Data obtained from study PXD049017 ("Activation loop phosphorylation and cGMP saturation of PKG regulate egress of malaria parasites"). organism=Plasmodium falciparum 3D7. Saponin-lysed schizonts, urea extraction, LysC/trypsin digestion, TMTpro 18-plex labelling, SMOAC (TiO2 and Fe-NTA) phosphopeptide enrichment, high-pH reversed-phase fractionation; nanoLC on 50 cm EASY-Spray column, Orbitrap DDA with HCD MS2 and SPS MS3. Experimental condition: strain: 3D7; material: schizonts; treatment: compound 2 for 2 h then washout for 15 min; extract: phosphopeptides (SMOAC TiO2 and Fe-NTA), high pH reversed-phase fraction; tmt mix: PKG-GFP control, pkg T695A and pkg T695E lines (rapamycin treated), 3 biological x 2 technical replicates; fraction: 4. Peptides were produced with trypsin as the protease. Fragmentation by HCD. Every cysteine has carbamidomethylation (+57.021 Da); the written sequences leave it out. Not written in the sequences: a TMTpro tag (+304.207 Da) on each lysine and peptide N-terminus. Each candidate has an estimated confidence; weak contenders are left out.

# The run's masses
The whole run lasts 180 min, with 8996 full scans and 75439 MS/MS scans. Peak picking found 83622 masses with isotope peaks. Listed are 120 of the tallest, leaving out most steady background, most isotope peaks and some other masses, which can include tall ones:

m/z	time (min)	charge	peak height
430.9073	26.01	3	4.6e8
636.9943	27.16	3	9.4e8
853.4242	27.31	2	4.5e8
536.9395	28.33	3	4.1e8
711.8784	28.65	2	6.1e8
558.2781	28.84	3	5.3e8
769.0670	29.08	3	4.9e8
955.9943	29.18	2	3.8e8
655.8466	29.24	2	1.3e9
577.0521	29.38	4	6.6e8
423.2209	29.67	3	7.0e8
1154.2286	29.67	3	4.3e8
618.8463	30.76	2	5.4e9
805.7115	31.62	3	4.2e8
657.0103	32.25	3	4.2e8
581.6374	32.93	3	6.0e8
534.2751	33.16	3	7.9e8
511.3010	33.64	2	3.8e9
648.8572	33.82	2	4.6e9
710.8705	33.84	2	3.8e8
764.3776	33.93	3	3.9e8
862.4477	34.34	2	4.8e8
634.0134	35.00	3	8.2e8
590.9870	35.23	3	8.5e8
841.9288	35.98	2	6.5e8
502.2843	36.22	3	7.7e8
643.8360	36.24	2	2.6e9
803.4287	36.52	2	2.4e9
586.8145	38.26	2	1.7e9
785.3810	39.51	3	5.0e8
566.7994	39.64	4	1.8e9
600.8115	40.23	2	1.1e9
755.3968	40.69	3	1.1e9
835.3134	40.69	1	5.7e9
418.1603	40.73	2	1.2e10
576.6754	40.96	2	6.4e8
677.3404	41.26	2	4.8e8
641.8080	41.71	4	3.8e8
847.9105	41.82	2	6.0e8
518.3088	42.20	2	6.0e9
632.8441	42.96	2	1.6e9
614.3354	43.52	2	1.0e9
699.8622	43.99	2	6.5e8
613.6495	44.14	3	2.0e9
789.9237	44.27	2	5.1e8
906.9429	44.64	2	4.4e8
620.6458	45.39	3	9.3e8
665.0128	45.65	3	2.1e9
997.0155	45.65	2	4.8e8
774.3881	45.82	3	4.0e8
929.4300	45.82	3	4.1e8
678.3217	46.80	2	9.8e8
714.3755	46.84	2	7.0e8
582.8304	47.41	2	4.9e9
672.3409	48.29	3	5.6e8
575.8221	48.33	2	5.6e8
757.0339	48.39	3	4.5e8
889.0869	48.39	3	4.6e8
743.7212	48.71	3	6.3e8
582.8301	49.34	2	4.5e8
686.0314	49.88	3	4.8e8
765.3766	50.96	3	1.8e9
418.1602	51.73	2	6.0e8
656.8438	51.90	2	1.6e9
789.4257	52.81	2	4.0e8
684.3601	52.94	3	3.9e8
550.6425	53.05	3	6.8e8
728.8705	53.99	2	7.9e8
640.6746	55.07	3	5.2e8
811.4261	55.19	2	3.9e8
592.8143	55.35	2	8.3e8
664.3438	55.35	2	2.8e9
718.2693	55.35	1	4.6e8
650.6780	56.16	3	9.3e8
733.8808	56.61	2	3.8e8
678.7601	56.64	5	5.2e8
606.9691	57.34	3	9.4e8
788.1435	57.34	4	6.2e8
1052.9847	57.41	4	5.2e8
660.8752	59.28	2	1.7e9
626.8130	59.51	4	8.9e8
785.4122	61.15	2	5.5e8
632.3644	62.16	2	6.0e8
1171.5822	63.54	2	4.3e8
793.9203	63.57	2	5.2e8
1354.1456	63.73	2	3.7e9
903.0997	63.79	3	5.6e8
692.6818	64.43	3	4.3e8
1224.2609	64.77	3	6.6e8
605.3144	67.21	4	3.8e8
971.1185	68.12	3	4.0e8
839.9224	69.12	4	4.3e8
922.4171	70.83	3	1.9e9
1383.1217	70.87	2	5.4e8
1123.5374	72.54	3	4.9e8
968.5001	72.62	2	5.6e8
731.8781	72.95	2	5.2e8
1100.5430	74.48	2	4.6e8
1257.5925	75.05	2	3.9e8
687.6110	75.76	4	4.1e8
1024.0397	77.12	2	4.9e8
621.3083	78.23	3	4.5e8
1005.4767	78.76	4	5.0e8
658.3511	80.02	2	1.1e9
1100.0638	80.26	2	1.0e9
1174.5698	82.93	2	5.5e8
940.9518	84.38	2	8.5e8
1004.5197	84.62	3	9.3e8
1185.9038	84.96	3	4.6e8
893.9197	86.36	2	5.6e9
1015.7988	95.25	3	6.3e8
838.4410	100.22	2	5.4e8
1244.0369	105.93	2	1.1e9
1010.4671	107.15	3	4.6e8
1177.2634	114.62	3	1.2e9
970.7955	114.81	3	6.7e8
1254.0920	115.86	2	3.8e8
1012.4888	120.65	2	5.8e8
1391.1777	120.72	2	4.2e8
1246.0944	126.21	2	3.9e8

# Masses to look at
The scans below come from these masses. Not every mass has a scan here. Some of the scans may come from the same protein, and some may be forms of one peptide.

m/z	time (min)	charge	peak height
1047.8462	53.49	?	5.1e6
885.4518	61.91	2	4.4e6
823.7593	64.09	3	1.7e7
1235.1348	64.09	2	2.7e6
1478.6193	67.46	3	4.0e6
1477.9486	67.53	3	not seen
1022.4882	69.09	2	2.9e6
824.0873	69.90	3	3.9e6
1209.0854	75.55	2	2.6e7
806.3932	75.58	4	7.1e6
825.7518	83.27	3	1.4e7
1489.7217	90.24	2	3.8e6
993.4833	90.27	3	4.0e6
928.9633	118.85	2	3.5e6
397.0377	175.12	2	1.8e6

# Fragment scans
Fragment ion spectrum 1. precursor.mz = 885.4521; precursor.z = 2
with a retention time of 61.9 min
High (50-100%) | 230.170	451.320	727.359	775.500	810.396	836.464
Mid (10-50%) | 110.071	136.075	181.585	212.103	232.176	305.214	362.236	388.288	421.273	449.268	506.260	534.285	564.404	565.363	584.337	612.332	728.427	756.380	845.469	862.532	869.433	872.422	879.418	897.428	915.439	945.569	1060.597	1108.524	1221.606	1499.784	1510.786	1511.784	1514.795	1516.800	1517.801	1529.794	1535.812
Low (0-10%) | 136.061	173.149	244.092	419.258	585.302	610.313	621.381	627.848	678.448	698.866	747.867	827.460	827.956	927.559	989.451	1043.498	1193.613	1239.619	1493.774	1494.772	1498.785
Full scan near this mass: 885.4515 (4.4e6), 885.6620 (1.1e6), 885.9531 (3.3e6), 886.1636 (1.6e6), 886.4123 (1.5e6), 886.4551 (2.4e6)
Fragment assignments: 451.320 (y1 +K), 564.404 (y2 +L), 678.448 (y3 +N), 775.500 (y4 +P), 862.532 (y5 +S), 362.236 (b1 +G), 449.268 (b2 +S), 612.332 (b3 +Y), 727.359 (b4 +D), 945.569 (y6-H3PO4), 1060.597 (y7-H3PO4), 810.396 (b5-H3PO4), 897.428 (b6-H3PO4), 1108.524 (b8-H3PO4), 1221.606 (b9-H3PO4), 421.273 (a2), 584.337 (a3), 836.464 (prec-H3PO4++), 212.103 (internal PN), 136.075 (Imm-Y), 305.214 (tag ion)
Top hit: GSYDT[Phospho]SPNLK (confidence 75%); GSYDTS[Phospho]PNLK (confidence 25%)
These differ only in where the modification sits.
From: Uncharacterized protein (PF3D7_1442400, Q8IL47)

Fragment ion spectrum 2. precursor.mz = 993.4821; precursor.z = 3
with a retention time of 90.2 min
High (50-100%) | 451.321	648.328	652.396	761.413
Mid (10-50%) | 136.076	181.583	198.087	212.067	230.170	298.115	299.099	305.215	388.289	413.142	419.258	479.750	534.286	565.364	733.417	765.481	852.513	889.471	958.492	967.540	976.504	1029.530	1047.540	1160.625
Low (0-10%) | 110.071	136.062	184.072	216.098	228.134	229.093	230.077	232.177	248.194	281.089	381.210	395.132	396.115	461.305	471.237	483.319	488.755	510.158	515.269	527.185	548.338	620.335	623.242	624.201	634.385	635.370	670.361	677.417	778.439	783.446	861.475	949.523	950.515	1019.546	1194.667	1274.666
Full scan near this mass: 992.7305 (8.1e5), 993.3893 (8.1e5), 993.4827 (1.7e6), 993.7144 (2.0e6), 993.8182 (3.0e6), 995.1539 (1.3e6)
Fragment assignments: 451.321 (y1 +K), 565.364 (y2 +N), 652.396 (y3 +S), 765.481 (y4 +I), 852.513 (y5 +S), 967.540 (y6 +D), 1194.667 (y8 +NL), 419.258 (b1 +N), 534.286 (b2 +D), 648.328 (b3 +N), 761.413 (b4 +I), 889.471 (b5 +Q), 976.504 (b6 +S), 1047.540 (b7 +A), 1160.625 (b8 +I), 1274.666 (b9 +N), 548.338 (y2-NH3), 634.385 (y3-H2O), 635.370 (y3-NH3), 949.523 (y6-H2O), 950.515 (y6-NH3), 958.492 (b6-H2O), 1029.530 (b7-H2O), 620.335 (a3), 733.417 (a4), 861.475 (a5), 1019.546 (a7), 198.087 (internal QS-H2O), 216.098 (internal QS), 228.134 (internal NI), 229.093 (internal NN), 230.077 (internal DN), 305.215 (tag ion)
Top hit: NDNIQSAINNS[Phospho]NDNLDSISNK (confidence 99%)
From: Uncharacterized protein (PF3D7_1442400, Q8IL47)

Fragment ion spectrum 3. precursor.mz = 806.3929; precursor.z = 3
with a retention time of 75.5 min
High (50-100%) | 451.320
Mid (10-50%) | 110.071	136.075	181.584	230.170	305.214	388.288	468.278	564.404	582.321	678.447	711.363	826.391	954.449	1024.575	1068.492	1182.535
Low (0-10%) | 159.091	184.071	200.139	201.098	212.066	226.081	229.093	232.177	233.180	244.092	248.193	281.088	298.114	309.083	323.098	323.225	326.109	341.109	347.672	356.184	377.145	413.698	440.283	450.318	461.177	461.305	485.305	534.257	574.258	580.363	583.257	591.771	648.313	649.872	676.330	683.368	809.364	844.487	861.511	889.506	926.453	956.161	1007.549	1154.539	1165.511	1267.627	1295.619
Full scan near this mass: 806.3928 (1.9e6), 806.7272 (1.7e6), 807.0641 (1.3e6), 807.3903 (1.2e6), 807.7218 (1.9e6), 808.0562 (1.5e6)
Fragment assignments: 451.320 (y1 +K), 564.404 (y2 +I), 678.447 (y3 +N), 468.278 (b1 +Y), 582.321 (b2 +N), 711.363 (b3 +E), 826.391 (b4 +D), 954.449 (b5 +Q), 1068.492 (b6 +N), 1182.535 (b7 +N), 1295.619 (b8 +I), 861.511 (y5-H3PO4), 1024.575 (y6-H3PO4), 926.453 (y13-H3PO4++), 809.364 (b4-NH3), 1165.511 (b7-NH3), 440.283 (a1), 683.368 (a3), 1154.539 (a7), 1267.627 (a8), 201.098 (internal NN-CO), 226.081 (internal NE-H2O), 229.093 (internal NN), 244.092 (internal NE), 136.075 (Imm-Y), 305.214 (tag ion)
Top hit: YNEDQNNIYS[Phospho]NNIK (confidence 99%)
From: Uncharacterized protein (PF3D7_1442400, Q8IL47)

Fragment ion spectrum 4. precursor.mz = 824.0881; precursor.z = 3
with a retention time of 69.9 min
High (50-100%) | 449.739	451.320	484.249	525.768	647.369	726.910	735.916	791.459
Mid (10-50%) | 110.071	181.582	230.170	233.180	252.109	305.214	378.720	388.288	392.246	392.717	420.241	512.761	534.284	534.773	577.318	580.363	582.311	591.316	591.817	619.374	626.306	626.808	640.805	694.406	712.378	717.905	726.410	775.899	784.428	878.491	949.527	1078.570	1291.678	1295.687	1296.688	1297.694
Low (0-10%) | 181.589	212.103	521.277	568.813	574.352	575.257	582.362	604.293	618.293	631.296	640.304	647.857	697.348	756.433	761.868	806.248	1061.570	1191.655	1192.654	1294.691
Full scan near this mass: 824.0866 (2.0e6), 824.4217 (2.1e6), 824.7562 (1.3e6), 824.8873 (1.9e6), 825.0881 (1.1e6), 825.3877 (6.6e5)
Fragment assignments: 451.320 (y1 +K), 580.363 (y2 +E), 694.406 (y3 +N), 791.459 (y4 +P), 878.491 (y5 +S), 949.527 (y6 +A), 1078.570 (y7 +E), 1191.655 (y8 +L), 420.241 (b1 +N[Deamidated]), 534.284 (b2 +N), 647.369 (b3 +I), 784.428 (b4 +H), 392.717 (b4++), 449.739 (b5++ +N), 640.304 (b8++ +S[Phospho]TL), 484.249 (b6-H3PO4++), 534.773 (b7-H3PO4++), 591.316 (b8-H3PO4++), 631.296 (b8-H2O++), 647.857 (b9-H3PO4++), 712.378 (b10-H3PO4++), 392.246 (a1), 619.374 (a3), 756.433 (a4), 212.103 (internal PN), 252.109 (internal HN), 110.071 (Imm-H), 305.214 (tag ion), 591.817 (b8-H3PO4++ isotope), 640.805 (b8++ isotope), 1192.654 (y8 isotope)
Top hit: N[Deamidated]NIHNS[Phospho]TLLEASPNEK (confidence 90%)
From: Uncharacterized protein (PF3D7_1442400, Q8IL47)

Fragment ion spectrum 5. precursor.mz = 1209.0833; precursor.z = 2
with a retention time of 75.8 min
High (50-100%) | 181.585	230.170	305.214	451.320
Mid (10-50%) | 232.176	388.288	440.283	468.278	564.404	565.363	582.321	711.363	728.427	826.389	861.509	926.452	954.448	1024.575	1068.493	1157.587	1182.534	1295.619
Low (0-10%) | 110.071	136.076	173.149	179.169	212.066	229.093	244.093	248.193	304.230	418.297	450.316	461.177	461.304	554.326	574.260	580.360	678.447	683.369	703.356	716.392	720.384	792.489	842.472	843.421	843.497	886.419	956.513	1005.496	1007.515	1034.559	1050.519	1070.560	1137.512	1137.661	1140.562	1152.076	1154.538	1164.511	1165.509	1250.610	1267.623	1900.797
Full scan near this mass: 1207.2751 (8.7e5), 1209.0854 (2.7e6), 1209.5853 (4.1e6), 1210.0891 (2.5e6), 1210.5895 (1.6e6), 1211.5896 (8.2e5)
The same neutral mass as scan 3, at another charge and at about the same time. Recurring here: that scan's b4, b5, b6, b7, b8, y1, y2 and y3.
Fragment assignments: 451.320 (y1 +K), 564.404 (y2 +I), 678.447 (y3 +N), 792.489 (y4 +N), 468.278 (b1 +Y), 582.321 (b2 +N), 711.363 (b3 +E), 826.389 (b4 +D), 954.448 (b5 +Q), 1068.493 (b6 +N), 1182.534 (b7 +N), 1295.619 (b8 +I), 861.509 (y5-H3PO4), 1024.575 (y6-H3PO4), 1137.661 (y7-H3PO4), 1165.509 (b7-NH3), 440.283 (a1), 554.326 (a2), 683.369 (a3), 926.452 (a5), 1154.538 (a7), 1267.623 (a8), 229.093 (internal NN), 244.093 (internal NE), 136.076 (Imm-Y), 305.214 (tag ion)
Top hit: YNEDQNNIYS[Phospho]NNIK (confidence 99%)
From: Uncharacterized protein (PF3D7_1442400, Q8IL47)

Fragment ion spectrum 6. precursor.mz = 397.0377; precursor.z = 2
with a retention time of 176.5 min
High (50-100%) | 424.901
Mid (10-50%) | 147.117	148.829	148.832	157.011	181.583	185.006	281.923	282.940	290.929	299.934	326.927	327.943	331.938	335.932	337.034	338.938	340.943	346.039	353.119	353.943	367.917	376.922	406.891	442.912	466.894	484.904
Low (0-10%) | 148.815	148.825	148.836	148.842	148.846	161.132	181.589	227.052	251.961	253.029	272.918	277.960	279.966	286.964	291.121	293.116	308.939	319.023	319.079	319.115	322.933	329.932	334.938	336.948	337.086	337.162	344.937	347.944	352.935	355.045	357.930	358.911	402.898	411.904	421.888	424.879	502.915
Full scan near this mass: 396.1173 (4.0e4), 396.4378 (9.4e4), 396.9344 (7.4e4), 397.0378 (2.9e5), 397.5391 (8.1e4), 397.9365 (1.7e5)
Fragment assignments: nothing assigned
Top hit: no peptide assigned

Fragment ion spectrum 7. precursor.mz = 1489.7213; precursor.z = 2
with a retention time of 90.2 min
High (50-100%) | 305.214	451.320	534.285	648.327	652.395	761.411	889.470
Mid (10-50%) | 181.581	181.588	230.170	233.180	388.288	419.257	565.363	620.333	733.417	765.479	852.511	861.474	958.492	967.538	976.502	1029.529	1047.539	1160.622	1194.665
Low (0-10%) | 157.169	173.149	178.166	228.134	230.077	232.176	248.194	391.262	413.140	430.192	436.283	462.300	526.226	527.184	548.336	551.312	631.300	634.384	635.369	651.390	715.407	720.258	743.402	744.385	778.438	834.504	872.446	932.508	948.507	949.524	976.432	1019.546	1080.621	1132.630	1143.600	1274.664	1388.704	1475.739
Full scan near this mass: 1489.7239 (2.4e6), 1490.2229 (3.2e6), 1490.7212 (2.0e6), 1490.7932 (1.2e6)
The same neutral mass as scan 2, at another charge and at about the same time. The peaks in common include that scan's b9, y1, y2, y3, y4, y5, y6 and y8.
Fragment assignments: 451.320 (y1 +K), 565.363 (y2 +N), 652.395 (y3 +S), 765.479 (y4 +I), 852.511 (y5 +S), 967.538 (y6 +D), 1080.621 (y7 +L), 1194.665 (y8 +N), 419.257 (b1 +N), 534.285 (b2 +D), 648.327 (b3 +N), 761.411 (b4 +I), 889.470 (b5 +Q), 976.502 (b6 +S), 1047.539 (b7 +A), 1160.622 (b8 +I), 1274.664 (b9 +N), 1388.704 (b10 +N), 548.336 (y2-NH3), 634.384 (y3-H2O), 635.369 (y3-NH3), 834.504 (y5-H2O), 949.524 (y6-H2O), 631.300 (b3-NH3), 743.402 (b4-H2O), 744.385 (b4-NH3), 872.446 (b5-NH3), 958.492 (b6-H2O), 1029.529 (b7-H2O), 1143.600 (b8-NH3), 391.262 (a1), 620.333 (a3), 733.417 (a4), 861.474 (a5), 948.507 (a6), 1019.546 (a7), 1132.630 (a8), 228.134 (internal NI), 230.077 (internal DN), 430.192 (internal NLDS), 305.214 (tag ion)
Top hit: NDNIQSAINNS[Phospho]NDNLDSISNK (confidence 99%)
From: Uncharacterized protein (PF3D7_1442400, Q8IL47)

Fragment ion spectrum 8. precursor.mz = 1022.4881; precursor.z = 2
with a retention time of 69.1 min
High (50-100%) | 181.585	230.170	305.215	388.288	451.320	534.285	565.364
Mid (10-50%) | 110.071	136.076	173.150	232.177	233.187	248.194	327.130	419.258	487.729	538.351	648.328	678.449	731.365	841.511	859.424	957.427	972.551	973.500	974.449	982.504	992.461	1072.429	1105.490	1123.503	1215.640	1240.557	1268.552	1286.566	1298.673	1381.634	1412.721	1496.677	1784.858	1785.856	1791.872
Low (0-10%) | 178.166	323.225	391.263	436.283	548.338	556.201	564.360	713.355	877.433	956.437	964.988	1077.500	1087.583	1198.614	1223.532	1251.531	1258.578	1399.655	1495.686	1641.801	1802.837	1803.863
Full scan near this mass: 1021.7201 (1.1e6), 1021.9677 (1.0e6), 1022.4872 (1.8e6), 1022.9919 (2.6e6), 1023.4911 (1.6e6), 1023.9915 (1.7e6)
Fragment assignments: 451.320 (y1 +K), 565.364 (y2 +N), 678.449 (y3 +I), 841.511 (y4 +Y), 972.551 (y5 +M), 1087.583 (y6 +D), 1215.640 (y7 +Q), 419.258 (b1 +N), 534.285 (b2 +D), 648.328 (b3 +N), 1072.429 (b6 +T[Phospho]QD), 548.338 (y2-NH3), 1198.614 (y7-NH3), 1298.673 (y8-H3PO4), 1412.721 (y9-H3PO4), 731.365 (b4-H3PO4), 859.424 (b5-H3PO4), 974.449 (b6-H3PO4), 1105.490 (b7-H3PO4), 1268.552 (b8-H3PO4), 1381.634 (b9-H3PO4), 1495.686 (b10-H3PO4), 391.263 (a1), 973.500 (prec-H3PO4++), 136.076 (Imm-Y), 305.215 (tag ion), 1496.677 (b10-H3PO4 isotope)
Top hit: NDNT[Phospho]QDMYINK (confidence 99%)
From: Uncharacterized protein (PF3D7_1442400, Q8IL47)

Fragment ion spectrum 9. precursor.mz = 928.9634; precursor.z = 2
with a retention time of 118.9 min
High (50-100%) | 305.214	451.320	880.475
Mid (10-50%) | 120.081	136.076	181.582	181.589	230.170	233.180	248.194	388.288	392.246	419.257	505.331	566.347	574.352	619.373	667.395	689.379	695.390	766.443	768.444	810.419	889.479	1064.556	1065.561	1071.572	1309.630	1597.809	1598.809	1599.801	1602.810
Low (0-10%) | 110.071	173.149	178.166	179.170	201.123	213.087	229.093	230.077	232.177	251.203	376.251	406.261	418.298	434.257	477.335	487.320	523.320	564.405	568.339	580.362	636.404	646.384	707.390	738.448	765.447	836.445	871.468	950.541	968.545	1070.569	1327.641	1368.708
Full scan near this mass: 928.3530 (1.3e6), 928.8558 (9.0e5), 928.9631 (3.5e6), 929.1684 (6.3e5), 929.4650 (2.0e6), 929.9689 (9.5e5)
Fragment assignments: 451.320 (y1 +K), 566.347 (y2 +D), 695.390 (y3 +E), 810.419 (y4 +D), 1070.569 (y6 +FI), 392.246 (b1 +S), 505.331 (b2 +L), 487.320 (b2-H2O), 574.352 (b3-H3PO4), 689.379 (b4-H3PO4), 836.445 (b5-H3PO4), 1064.556 (b7-H3PO4), 477.335 (a2), 120.081 (Imm-F), 305.214 (tag ion)
Top hit: SLS[Phospho]DFIDEDK (confidence 99%)
From: Chromo domain-containing protein (PF3D7_1140700, Q8IHV8)

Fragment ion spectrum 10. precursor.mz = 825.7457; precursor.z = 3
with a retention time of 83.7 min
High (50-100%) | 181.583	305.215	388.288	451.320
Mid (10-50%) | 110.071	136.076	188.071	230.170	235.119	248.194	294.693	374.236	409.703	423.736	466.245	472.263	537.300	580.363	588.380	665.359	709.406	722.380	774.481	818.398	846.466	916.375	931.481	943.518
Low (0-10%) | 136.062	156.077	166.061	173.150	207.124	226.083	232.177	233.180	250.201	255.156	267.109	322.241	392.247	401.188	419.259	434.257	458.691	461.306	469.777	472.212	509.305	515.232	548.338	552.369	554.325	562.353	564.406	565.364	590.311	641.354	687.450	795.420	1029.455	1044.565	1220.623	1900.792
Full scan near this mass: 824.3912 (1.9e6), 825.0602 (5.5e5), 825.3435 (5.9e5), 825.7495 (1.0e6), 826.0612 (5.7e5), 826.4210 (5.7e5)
Fragment assignments: 451.320 (y1 +K), 580.363 (y2 +E), 709.406 (y3 +E), 846.466 (y4 +H), 423.736 (y4++), 943.518 (y5 +P), 472.263 (y5++), 1220.623 (y7 +NY), 472.212 (b1 +S[Phospho]), 916.375 (b5), 1029.455 (b6 +L), 562.353 (y2-H2O), 590.311 (b3-H3PO4), 818.398 (b5-H3PO4), 931.481 (b6-H3PO4), 1044.565 (b7-H3PO4), 110.071 (Imm-H), 136.076 (Imm-Y), 305.215 (tag ion)
Top hit: S[Phospho]ESNNLLLNYPHEEK (confidence 50%); SES[Phospho]NNLLLNYPHEEK (confidence 40%)
These differ only in where the modification sits.
From: Uncharacterized protein (PF3D7_1442400, Q8IL47)

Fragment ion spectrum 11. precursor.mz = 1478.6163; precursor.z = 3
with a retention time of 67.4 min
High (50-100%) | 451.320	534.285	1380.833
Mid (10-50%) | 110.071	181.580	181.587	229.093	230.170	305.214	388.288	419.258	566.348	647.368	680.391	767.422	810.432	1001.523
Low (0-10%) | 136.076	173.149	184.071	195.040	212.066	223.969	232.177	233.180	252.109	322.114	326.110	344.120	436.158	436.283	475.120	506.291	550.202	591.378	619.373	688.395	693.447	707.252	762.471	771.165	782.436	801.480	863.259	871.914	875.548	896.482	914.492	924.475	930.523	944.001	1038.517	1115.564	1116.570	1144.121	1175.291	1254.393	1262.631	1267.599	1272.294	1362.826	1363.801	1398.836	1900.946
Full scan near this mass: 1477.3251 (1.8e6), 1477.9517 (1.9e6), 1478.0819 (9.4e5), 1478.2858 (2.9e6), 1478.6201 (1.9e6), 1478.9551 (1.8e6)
Fragment assignments: 451.320 (y1 +K), 566.348 (y2 +D), 680.391 (y3 +N), 767.422 (y4 +S), 914.492 (y5 +F), 1001.523 (y6 +S), 1115.564 (y7 +N), 1262.631 (y8 +F), 871.914 (y12++), 419.258 (b1 +N), 534.285 (b2 +D), 647.368 (b3 +I), 810.432 (b4 +Y), 924.475 (b5 +N), 1038.517 (b6 +N), 1267.599 (b8 +ND), 896.482 (y5-H2O), 506.291 (a2), 619.373 (a3), 782.436 (a4), 229.093 (internal NN), 344.120 (internal NND), 110.071 (Imm-H), 136.076 (Imm-Y), 305.214 (tag ion), 1116.570 (y7 isotope)
Top hit: NDIYNNNDNNNNDNNNNNS[Phospho]DHN[Deamidated]NNFNSFSNDK via the M+1 peak (confidence 15%); NDIYNNNDNNNNDNNNNNS[Phospho]DHNN[Deamidated]NFNSFSNDK via the M+1 peak (confidence 10%); NDIYNNNDNNNNDNNNNNS[Phospho]DHNNN[Deamidated]FNSFSNDK via the M+1 peak (confidence 10%); NDIYNNNDNNNNDNNNNNS[Phospho]DHNNNFNSFSNDK via the M+2 peak (confidence 10%); anything else (confidence 55%)
Deamidation and a 13C precursor both add about 1 Da.
From: Uncharacterized protein (PF3D7_1442400, Q8IL47), if the peptide is right

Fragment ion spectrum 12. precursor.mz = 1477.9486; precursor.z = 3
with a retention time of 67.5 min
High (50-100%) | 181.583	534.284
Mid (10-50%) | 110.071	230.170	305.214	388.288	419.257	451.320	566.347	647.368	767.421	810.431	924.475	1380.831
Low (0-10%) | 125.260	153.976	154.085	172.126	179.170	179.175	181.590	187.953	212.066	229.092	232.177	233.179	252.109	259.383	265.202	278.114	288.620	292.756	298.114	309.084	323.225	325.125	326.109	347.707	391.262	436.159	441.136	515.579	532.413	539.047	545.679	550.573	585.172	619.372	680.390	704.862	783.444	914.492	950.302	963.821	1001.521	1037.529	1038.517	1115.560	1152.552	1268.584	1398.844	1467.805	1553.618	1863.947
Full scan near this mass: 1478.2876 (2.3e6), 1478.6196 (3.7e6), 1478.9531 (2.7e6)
Fragment assignments: 451.320 (y1 +K), 566.347 (y2 +D), 680.390 (y3 +N), 767.421 (y4 +S), 914.492 (y5 +F), 1001.521 (y6 +S), 1115.560 (y7 +N), 419.257 (b1 +N), 534.284 (b2 +D), 647.368 (b3 +I), 810.431 (b4 +Y), 924.475 (b5 +N), 1038.517 (b6 +N), 1152.552 (b7 +N), 391.262 (a1), 619.372 (a3), 229.092 (internal NN), 252.109 (internal HN), 278.114 (internal YN), 110.071 (Imm-H), 305.214 (tag ion)
Top hit: NDIYNNNDNNNNDNNNNNS[Phospho]DHNNNFNSFSNDK (confidence 90%)
From: Uncharacterized protein (PF3D7_1442400, Q8IL47)

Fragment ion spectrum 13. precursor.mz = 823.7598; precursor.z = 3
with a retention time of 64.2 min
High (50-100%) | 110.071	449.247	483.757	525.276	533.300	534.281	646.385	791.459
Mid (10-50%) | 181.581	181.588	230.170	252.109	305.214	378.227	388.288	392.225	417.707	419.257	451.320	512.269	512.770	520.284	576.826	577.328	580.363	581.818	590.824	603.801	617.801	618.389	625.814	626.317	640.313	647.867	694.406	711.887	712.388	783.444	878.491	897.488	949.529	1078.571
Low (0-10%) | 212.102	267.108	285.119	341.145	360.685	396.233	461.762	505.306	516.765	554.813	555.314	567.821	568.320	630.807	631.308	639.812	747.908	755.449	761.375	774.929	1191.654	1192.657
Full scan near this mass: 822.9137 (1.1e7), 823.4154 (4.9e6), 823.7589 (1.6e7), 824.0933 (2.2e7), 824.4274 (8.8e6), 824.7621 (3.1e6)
Against scan 4, the neutral mass is about 0.98 Da lighter. Recurring here: that scan's y1, y2, y3, y4, y5, y6, y7 and y8. Shifted by that mass, divided by the ion's charge: that scan's b1 to 419.257, b2 to 533.300, b3 to 646.385, b4 to 783.444, b4++ to 392.225.
Fragment assignments: 451.320 (y1 +K), 580.363 (y2 +E), 694.406 (y3 +N), 791.459 (y4 +P), 396.233 (y4++), 878.491 (y5 +S), 949.529 (y6 +A), 1078.571 (y7 +E), 1191.654 (y8 +L), 419.257 (b1 +N), 533.300 (b2 +N), 646.385 (b3 +I), 783.444 (b4 +H), 392.225 (b4++), 897.488 (b5 +N), 449.247 (b5++), 639.812 (b8++ +S[Phospho]TL), 483.757 (b6-H3PO4++), 534.281 (b7-H3PO4++), 590.824 (b8-H3PO4++), 630.807 (b8-H2O++), 711.887 (b10-H3PO4++), 505.306 (a2), 618.389 (a3), 755.449 (a4), 212.102 (internal PN), 252.109 (internal HN), 341.145 (internal PNE), 110.071 (Imm-H), 305.214 (tag ion), 631.308 (b8-H2O++ isotope), 712.388 (b10-H3PO4++ isotope), 1192.657 (y8 isotope)
Top hit: NNIHNS[Phospho]TLLEASPNEK (confidence 95%)
From: Uncharacterized protein (PF3D7_1442400, Q8IL47)

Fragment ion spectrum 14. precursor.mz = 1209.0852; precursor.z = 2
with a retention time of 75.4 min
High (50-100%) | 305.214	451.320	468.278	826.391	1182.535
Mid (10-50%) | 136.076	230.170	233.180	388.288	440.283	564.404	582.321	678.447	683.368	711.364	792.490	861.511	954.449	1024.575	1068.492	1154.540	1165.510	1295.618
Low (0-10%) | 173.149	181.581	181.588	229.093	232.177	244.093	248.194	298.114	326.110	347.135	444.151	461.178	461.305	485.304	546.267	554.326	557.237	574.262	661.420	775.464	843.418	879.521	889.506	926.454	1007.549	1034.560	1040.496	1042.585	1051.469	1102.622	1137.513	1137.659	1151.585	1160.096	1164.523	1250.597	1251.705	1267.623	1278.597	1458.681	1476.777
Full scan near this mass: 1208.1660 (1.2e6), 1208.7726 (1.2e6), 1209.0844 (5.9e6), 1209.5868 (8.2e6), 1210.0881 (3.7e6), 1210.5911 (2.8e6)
Same neutral mass as scan 3, in a different charge state and at about the same time. Recurring here: scan 3's b4, b5, b6, b7, b8, y1, y2 and y3.
Fragment assignments: 451.320 (y1 +K), 564.404 (y2 +I), 678.447 (y3 +N), 792.490 (y4 +N), 468.278 (b1 +Y), 582.321 (b2 +N), 711.364 (b3 +E), 826.391 (b4 +D), 954.449 (b5 +Q), 1068.492 (b6 +N), 1182.535 (b7 +N), 1295.618 (b8 +I), 1458.681 (b9 +Y), 661.420 (y3-NH3), 775.464 (y4-NH3), 861.511 (y5-H3PO4), 1024.575 (y6-H3PO4), 1137.659 (y7-H3PO4), 1251.705 (y8-H3PO4), 926.454 (y13-H3PO4++), 1051.469 (b6-NH3), 1164.523 (b7-H2O), 1165.510 (b7-NH3), 1278.597 (b8-NH3), 440.283 (a1), 554.326 (a2), 683.368 (a3), 1040.496 (a6), 1154.540 (a7), 1267.623 (a8), 1160.096 (prec-H3PO4++), 229.093 (internal NN), 244.093 (internal NE), 444.151 (internal IYS[Phospho]), 136.076 (Imm-Y), 305.214 (tag ion)
Top hit: YNEDQNNIYS[Phospho]NNIK (confidence 99%)
From: Uncharacterized protein (PF3D7_1442400, Q8IL47)

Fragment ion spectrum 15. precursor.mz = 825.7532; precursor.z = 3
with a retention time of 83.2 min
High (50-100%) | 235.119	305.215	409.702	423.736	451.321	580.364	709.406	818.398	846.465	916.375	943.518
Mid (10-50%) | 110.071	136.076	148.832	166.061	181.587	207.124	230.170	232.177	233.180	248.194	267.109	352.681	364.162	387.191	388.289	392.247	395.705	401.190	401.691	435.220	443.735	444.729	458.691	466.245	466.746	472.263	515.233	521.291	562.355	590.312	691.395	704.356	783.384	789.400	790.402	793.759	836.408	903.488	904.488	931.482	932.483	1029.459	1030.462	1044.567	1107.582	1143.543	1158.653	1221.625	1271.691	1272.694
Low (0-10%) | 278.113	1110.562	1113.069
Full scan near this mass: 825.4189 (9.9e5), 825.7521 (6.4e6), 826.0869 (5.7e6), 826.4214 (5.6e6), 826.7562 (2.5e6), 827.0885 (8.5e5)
Fragment assignments: 451.321 (y1 +K), 580.364 (y2 +E), 709.406 (y3 +E), 846.465 (y4 +H), 423.736 (y4++), 943.518 (y5 +P), 472.263 (y5++), 392.247 (b1 +S), 521.291 (b2 +E), 916.375 (b5 +S[Phospho]NN), 1029.459 (b6 +L), 562.355 (y2-H2O), 691.395 (y3-H2O), 590.312 (b3-H3PO4), 704.356 (b4-H3PO4), 818.398 (b5-H3PO4), 931.482 (b6-H3PO4), 1044.567 (b7-H3PO4), 1271.691 (b9-H3PO4), 207.124 (internal PH-CO), 235.119 (internal PH), 267.109 (internal HE), 278.113 (internal NY), 364.162 (internal PHE), 110.071 (Imm-H), 136.076 (Imm-Y), 305.215 (tag ion), 932.483 (b6-H3PO4 isotope), 1030.462 (b6 isotope), 1272.694 (b9-H3PO4 isotope)
Top hit: SES[Phospho]NNLLLNYPHEEK (confidence 99%)
From: Uncharacterized protein (PF3D7_1442400, Q8IL47)

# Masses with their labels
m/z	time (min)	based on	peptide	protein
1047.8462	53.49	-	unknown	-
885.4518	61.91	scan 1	GSYDT[Phospho]SPNLK (site uncertain)	Uncharacterized protein (Q8IL47)
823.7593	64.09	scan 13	NNIHNS[Phospho]TLLEASPNEK	Uncharacterized protein (Q8IL47)
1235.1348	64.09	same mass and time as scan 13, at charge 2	NNIHNS[Phospho]TLLEASPNEK	Uncharacterized protein (Q8IL47)
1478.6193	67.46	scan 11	NDIYNNNDNNNNDNNNNNS[Phospho]DHN[Deamidated]NNFNSFSNDK via the M+1 peak (only a guess)	Uncharacterized protein (Q8IL47), if the peptide is right
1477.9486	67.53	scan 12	NDIYNNNDNNNNDNNNNNS[Phospho]DHNNNFNSFSNDK	Uncharacterized protein (Q8IL47)
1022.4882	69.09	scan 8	NDNT[Phospho]QDMYINK	Uncharacterized protein (Q8IL47)
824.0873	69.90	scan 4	N[Deamidated]NIHNS[Phospho]TLLEASPNEK	Uncharacterized protein (Q8IL47)
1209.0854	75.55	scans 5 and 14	YNEDQNNIYS[Phospho]NNIK	Uncharacterized protein (Q8IL47)
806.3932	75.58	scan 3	YNEDQNNIYS[Phospho]NNIK	Uncharacterized protein (Q8IL47)
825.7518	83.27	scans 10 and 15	SES[Phospho]NNLLLNYPHEEK	Uncharacterized protein (Q8IL47)
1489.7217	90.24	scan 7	NDNIQSAINNS[Phospho]NDNLDSISNK	Uncharacterized protein (Q8IL47)
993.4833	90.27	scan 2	NDNIQSAINNS[Phospho]NDNLDSISNK	Uncharacterized protein (Q8IL47)
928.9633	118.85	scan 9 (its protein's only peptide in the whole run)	SLS[Phospho]DFIDEDK	Chromo domain-containing protein (Q8IHV8) (rests on one peptide)
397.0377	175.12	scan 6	unknown	-

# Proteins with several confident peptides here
- Scans 1, 2, 3, 4, 5, 7, 8, 10, 12, 13, 14 and 15: 7 peptides of Uncharacterized protein (PF3D7_1442400, Q8IL47). These scans cover residues 325-339, 406-415, 1501-1559, 1566-1579 and 1867-1887 of its 2113 residues. Scan 11 may belong here too.